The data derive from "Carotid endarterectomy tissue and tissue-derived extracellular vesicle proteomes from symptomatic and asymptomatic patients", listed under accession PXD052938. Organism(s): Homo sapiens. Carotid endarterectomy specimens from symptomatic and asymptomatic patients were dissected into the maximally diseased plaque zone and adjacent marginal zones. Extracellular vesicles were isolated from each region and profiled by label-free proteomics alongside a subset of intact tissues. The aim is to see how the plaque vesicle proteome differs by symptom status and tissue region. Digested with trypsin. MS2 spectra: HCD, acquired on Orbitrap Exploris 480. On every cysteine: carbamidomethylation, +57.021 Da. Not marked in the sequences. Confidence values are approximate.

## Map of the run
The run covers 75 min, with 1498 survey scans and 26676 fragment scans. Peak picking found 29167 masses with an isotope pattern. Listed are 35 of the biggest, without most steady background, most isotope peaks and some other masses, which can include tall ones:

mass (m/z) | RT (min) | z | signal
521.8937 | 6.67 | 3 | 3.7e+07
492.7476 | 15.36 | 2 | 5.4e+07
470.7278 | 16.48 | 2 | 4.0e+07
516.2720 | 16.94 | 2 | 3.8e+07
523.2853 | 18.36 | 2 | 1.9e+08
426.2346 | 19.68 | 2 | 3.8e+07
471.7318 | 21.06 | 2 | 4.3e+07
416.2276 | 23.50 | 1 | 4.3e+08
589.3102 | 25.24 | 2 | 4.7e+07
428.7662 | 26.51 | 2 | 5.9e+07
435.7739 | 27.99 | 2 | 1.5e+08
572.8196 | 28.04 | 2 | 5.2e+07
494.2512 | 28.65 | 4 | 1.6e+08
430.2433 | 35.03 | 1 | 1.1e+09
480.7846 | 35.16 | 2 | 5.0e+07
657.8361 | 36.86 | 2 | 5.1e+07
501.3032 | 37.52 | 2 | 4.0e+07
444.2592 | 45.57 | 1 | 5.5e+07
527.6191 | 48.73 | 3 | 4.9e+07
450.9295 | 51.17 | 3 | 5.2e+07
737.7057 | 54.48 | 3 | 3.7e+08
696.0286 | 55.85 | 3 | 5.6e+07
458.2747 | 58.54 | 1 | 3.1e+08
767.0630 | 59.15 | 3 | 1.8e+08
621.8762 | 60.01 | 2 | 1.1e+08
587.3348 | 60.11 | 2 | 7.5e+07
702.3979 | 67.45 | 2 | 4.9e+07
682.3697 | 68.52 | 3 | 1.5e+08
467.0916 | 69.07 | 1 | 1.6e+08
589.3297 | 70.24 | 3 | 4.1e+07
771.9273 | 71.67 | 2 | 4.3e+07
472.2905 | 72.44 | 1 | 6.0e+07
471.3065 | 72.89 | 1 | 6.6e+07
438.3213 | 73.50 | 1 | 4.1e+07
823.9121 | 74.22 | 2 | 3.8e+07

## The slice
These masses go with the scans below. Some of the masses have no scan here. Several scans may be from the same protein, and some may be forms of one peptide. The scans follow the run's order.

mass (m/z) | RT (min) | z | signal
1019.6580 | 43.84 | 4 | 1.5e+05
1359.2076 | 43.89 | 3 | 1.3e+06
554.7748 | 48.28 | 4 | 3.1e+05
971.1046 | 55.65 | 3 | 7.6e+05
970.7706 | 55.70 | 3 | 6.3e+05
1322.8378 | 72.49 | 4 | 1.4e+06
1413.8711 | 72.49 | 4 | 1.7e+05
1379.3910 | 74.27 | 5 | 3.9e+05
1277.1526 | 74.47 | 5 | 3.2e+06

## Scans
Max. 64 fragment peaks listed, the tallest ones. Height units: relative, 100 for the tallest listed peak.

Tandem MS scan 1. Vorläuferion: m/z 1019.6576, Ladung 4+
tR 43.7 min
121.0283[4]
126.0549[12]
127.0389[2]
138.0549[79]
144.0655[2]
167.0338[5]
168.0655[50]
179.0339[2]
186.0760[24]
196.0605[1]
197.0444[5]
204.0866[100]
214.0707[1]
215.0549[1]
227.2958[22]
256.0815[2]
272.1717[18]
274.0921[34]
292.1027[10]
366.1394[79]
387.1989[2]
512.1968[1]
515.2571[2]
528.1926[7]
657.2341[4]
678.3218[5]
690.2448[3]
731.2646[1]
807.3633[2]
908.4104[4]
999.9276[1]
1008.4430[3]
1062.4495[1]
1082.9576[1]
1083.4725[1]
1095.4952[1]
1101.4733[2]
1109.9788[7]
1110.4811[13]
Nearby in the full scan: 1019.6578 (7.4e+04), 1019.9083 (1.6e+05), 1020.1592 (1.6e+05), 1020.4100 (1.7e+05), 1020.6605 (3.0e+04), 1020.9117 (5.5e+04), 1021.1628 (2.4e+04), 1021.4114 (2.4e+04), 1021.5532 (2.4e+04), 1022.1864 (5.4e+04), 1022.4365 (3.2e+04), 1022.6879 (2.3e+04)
Peak annotations: 272.1717 [y2 +PR], 387.1989 [y3 +D], 515.2571 [y4 +Q], 678.3218 [y5 +Y], 807.3633 [y6 +E], 908.4104 [y7 +T], 138.0549 [HexNAc fragment oxonium], 144.0655 [HexNAc fragment oxonium], 168.0655 [HexNAc-2H2O oxonium], 186.0760 [HexNAc-H2O oxonium], 204.0866 [HexNAc oxonium], 274.0921 [NeuAc-H2O oxonium], 292.1027 [NeuAc oxonium], 366.1394 [HexHexNAc oxonium], 512.1968 [HexHexNAcFuc oxonium], 528.1926 [Hex2HexNAc oxonium], 657.2341 [HexHexNAcNeuAc oxonium], 1008.4430 [Y0(2+)], 1109.9788 [Y1(2+)], 1110.4811 [Y1(2+) iso1]
Top candidate: VAYSNDSANWTEYQDPR with an N-glycan of composition HexNAc4Hex5Fuc1NeuAc1 (+2059.735 Da) (unlocalised) (0.90)
Source protein: Lactadherin (MFGE8, Q08431)

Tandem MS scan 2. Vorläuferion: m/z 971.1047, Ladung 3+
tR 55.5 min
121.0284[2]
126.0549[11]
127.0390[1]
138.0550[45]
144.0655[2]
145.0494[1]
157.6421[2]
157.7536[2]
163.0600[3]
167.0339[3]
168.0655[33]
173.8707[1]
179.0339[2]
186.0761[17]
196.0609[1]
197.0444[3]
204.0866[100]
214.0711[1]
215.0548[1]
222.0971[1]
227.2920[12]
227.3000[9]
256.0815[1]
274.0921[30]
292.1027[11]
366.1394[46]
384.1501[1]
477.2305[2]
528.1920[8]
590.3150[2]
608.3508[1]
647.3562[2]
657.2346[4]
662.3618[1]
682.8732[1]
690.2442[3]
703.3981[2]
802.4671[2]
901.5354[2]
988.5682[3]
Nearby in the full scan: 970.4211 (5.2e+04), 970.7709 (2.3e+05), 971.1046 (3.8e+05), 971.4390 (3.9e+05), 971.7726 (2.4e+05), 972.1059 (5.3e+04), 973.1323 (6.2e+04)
Peak annotations: -
Top candidate: not identified

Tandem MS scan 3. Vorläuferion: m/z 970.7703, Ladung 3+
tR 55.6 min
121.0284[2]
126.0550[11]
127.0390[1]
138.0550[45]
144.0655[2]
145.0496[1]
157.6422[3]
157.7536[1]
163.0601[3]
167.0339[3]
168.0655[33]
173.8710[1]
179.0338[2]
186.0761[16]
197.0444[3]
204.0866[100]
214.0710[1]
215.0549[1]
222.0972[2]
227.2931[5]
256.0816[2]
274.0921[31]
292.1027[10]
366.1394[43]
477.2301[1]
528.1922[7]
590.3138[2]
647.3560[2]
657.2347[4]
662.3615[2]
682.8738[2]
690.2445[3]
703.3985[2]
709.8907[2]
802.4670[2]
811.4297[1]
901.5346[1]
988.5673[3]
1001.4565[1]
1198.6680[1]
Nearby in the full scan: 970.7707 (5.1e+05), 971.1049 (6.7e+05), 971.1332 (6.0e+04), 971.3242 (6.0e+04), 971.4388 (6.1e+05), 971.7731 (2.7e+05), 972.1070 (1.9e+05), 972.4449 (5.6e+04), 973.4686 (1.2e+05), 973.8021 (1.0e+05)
Peak annotations: 477.2301 [y5], 590.3138 [y6 +L], 703.3985 [y7 +I], 802.4670 [y8 +V], 901.5346 [y9 +V], 988.5673 [y10 +S], 138.0550 [HexNAc fragment oxonium], 144.0655 [HexNAc fragment oxonium], 168.0655 [HexNAc-2H2O oxonium], 186.0761 [HexNAc-H2O oxonium], 204.0866 [HexNAc oxonium], 274.0921 [NeuAc-H2O oxonium], 292.1027 [NeuAc oxonium], 366.1394 [HexHexNAc oxonium], 528.1922 [Hex2HexNAc oxonium], 657.2347 [HexHexNAcNeuAc oxonium], 709.8907 [Y1(2+)], 811.4297 [Y2(2+)]
Top candidate: NLSVVILGASDK plus an N-glycan near 1695 Da; its composition is open (0.90)
Source protein: Cadherin-13 (CDH13, P55290)

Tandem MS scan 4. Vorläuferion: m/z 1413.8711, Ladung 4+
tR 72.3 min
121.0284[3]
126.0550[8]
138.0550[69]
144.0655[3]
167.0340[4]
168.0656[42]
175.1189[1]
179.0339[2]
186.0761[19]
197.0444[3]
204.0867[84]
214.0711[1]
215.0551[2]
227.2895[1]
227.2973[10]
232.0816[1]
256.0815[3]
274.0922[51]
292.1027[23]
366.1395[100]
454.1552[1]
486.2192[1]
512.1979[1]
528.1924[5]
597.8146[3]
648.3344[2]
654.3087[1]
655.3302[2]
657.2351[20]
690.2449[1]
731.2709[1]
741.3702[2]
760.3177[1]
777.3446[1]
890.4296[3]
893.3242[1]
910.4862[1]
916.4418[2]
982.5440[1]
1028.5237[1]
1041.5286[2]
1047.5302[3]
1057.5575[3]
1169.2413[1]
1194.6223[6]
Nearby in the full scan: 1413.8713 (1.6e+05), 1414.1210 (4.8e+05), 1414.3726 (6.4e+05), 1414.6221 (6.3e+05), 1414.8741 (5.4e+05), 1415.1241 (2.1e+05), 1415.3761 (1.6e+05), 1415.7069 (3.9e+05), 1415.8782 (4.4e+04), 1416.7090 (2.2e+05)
Peak annotations: -
Top candidate: no confident match

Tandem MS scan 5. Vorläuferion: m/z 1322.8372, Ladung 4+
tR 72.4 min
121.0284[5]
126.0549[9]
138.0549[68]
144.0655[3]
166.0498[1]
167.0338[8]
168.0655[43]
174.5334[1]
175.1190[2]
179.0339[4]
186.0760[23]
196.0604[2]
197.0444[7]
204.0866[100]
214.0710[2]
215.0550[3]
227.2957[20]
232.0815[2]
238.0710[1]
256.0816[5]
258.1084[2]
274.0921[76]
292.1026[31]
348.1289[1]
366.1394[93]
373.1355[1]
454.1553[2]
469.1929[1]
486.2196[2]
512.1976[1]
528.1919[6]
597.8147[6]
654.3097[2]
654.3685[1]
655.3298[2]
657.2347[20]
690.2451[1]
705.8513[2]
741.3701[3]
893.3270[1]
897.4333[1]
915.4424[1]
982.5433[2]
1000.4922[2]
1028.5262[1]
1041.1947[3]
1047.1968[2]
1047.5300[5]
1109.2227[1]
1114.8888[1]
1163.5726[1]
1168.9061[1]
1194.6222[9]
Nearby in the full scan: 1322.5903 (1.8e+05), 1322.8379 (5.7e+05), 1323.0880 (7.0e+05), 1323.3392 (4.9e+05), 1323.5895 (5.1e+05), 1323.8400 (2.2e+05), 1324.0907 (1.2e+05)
Peak annotations: 175.1190 [y1 +R], 654.3685 [y5], 982.5433 [y8 +SLQ], 1194.6222 [y10 +PD], 597.8147 [y10(2+)], 655.3298 [y11(2+) +D], 705.8513 [y12(2+) +T], 741.3701 [y13(2+) +A], 258.1084 [b2 +QE], 373.1355 [b3 +D], 486.2196 [b4 +L], 915.4424 [b9], 1028.5262 [b10 +L], 469.1929 [b4-NH3], 654.3097 [b6-H2O], 897.4333 [b9-H2O], 138.0549 [HexNAc fragment oxonium], 144.0655 [HexNAc fragment oxonium], 168.0655 [HexNAc-2H2O oxonium], 186.0760 [HexNAc-H2O oxonium], 204.0866 [HexNAc oxonium], 274.0921 [NeuAc-H2O oxonium], 292.1026 [NeuAc oxonium], 366.1394 [HexHexNAc oxonium], 512.1976 [HexHexNAcFuc oxonium], 528.1919 [Hex2HexNAc oxonium], 657.2347 [HexHexNAcNeuAc oxonium], 1047.1968 [Y1(3+)], 1114.8888 [Y2(3+)], 1163.5726 [Y2+Fuc(3+)], 1168.9061 [Y3(3+)], 1047.5300 [Y1(3+) iso1]
Top candidate: QEDLSVGSVLLTVN[+2350.8304]ATDPDSLQHQTIR as its M+1 isotope (0.90)
Source protein: Cadherin-13 (CDH13, P55290)

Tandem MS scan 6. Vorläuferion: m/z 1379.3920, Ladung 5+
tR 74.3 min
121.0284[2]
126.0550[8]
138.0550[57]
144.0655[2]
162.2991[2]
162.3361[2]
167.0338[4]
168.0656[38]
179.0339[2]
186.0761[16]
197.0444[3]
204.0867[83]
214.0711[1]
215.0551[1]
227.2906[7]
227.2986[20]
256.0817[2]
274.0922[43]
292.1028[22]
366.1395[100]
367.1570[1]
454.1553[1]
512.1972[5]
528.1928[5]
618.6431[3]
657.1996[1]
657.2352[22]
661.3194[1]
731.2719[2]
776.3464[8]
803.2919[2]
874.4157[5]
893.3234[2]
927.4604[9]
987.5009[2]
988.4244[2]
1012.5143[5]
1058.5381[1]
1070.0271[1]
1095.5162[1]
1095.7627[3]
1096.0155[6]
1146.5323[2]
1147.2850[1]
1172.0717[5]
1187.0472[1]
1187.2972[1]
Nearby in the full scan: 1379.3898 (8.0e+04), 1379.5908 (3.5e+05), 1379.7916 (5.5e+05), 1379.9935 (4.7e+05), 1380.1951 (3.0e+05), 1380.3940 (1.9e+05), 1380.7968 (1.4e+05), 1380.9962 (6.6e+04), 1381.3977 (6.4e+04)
Peak annotations: -
Top candidate: not identified

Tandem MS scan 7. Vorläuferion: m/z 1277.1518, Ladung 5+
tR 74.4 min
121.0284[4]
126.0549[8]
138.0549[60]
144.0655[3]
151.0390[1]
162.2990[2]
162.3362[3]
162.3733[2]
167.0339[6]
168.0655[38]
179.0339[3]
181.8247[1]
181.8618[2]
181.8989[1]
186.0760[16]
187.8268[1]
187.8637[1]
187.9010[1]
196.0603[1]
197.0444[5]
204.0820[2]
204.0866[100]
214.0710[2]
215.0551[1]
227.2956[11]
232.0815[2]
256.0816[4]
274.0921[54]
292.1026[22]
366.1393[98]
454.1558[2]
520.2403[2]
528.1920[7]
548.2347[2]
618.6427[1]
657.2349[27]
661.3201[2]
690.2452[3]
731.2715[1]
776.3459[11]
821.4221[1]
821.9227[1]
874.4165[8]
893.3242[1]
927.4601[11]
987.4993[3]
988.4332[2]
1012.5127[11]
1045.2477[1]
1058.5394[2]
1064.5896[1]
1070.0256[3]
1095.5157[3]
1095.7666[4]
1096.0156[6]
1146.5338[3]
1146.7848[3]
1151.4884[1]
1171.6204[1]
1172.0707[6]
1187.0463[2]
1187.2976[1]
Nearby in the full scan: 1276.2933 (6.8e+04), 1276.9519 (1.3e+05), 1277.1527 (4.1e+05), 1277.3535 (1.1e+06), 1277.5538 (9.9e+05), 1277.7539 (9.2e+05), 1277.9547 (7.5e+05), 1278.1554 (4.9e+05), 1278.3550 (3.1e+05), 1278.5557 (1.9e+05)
Peak annotations: -
Top candidate: unknown

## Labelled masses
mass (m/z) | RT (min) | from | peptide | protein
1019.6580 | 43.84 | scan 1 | VAYSNDSANWTEYQDPR with an N-glycan of composition HexNAc4Hex5Fuc1NeuAc1 (+2059.735 Da); the site is not settled | MFGE8
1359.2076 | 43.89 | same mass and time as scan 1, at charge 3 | VAYSNDSANWTEYQDPR with an N-glycan of composition HexNAc4Hex5Fuc1NeuAc1 (+2059.735 Da) (unlocalised) | MFGE8
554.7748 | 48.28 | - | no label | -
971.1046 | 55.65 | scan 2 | no label | -
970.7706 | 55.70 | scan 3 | NLSVVILGASDK, glycosylated (about 1695 Da of glycan, composition uncertain) | CDH13
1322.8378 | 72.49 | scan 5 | QEDLSVGSVLLTVN[+2350.8304]ATDPDSLQHQTIR as its M+1 isotope | CDH13
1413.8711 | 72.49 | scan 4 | no label | -
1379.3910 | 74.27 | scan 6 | no label | -
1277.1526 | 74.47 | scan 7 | no label | -

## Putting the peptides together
- Scans 3 and 5: 2 peptides of Cadherin-13 (CDH13, P55290). These scans cover residues 487-513 and 598-609 of its 713 residues.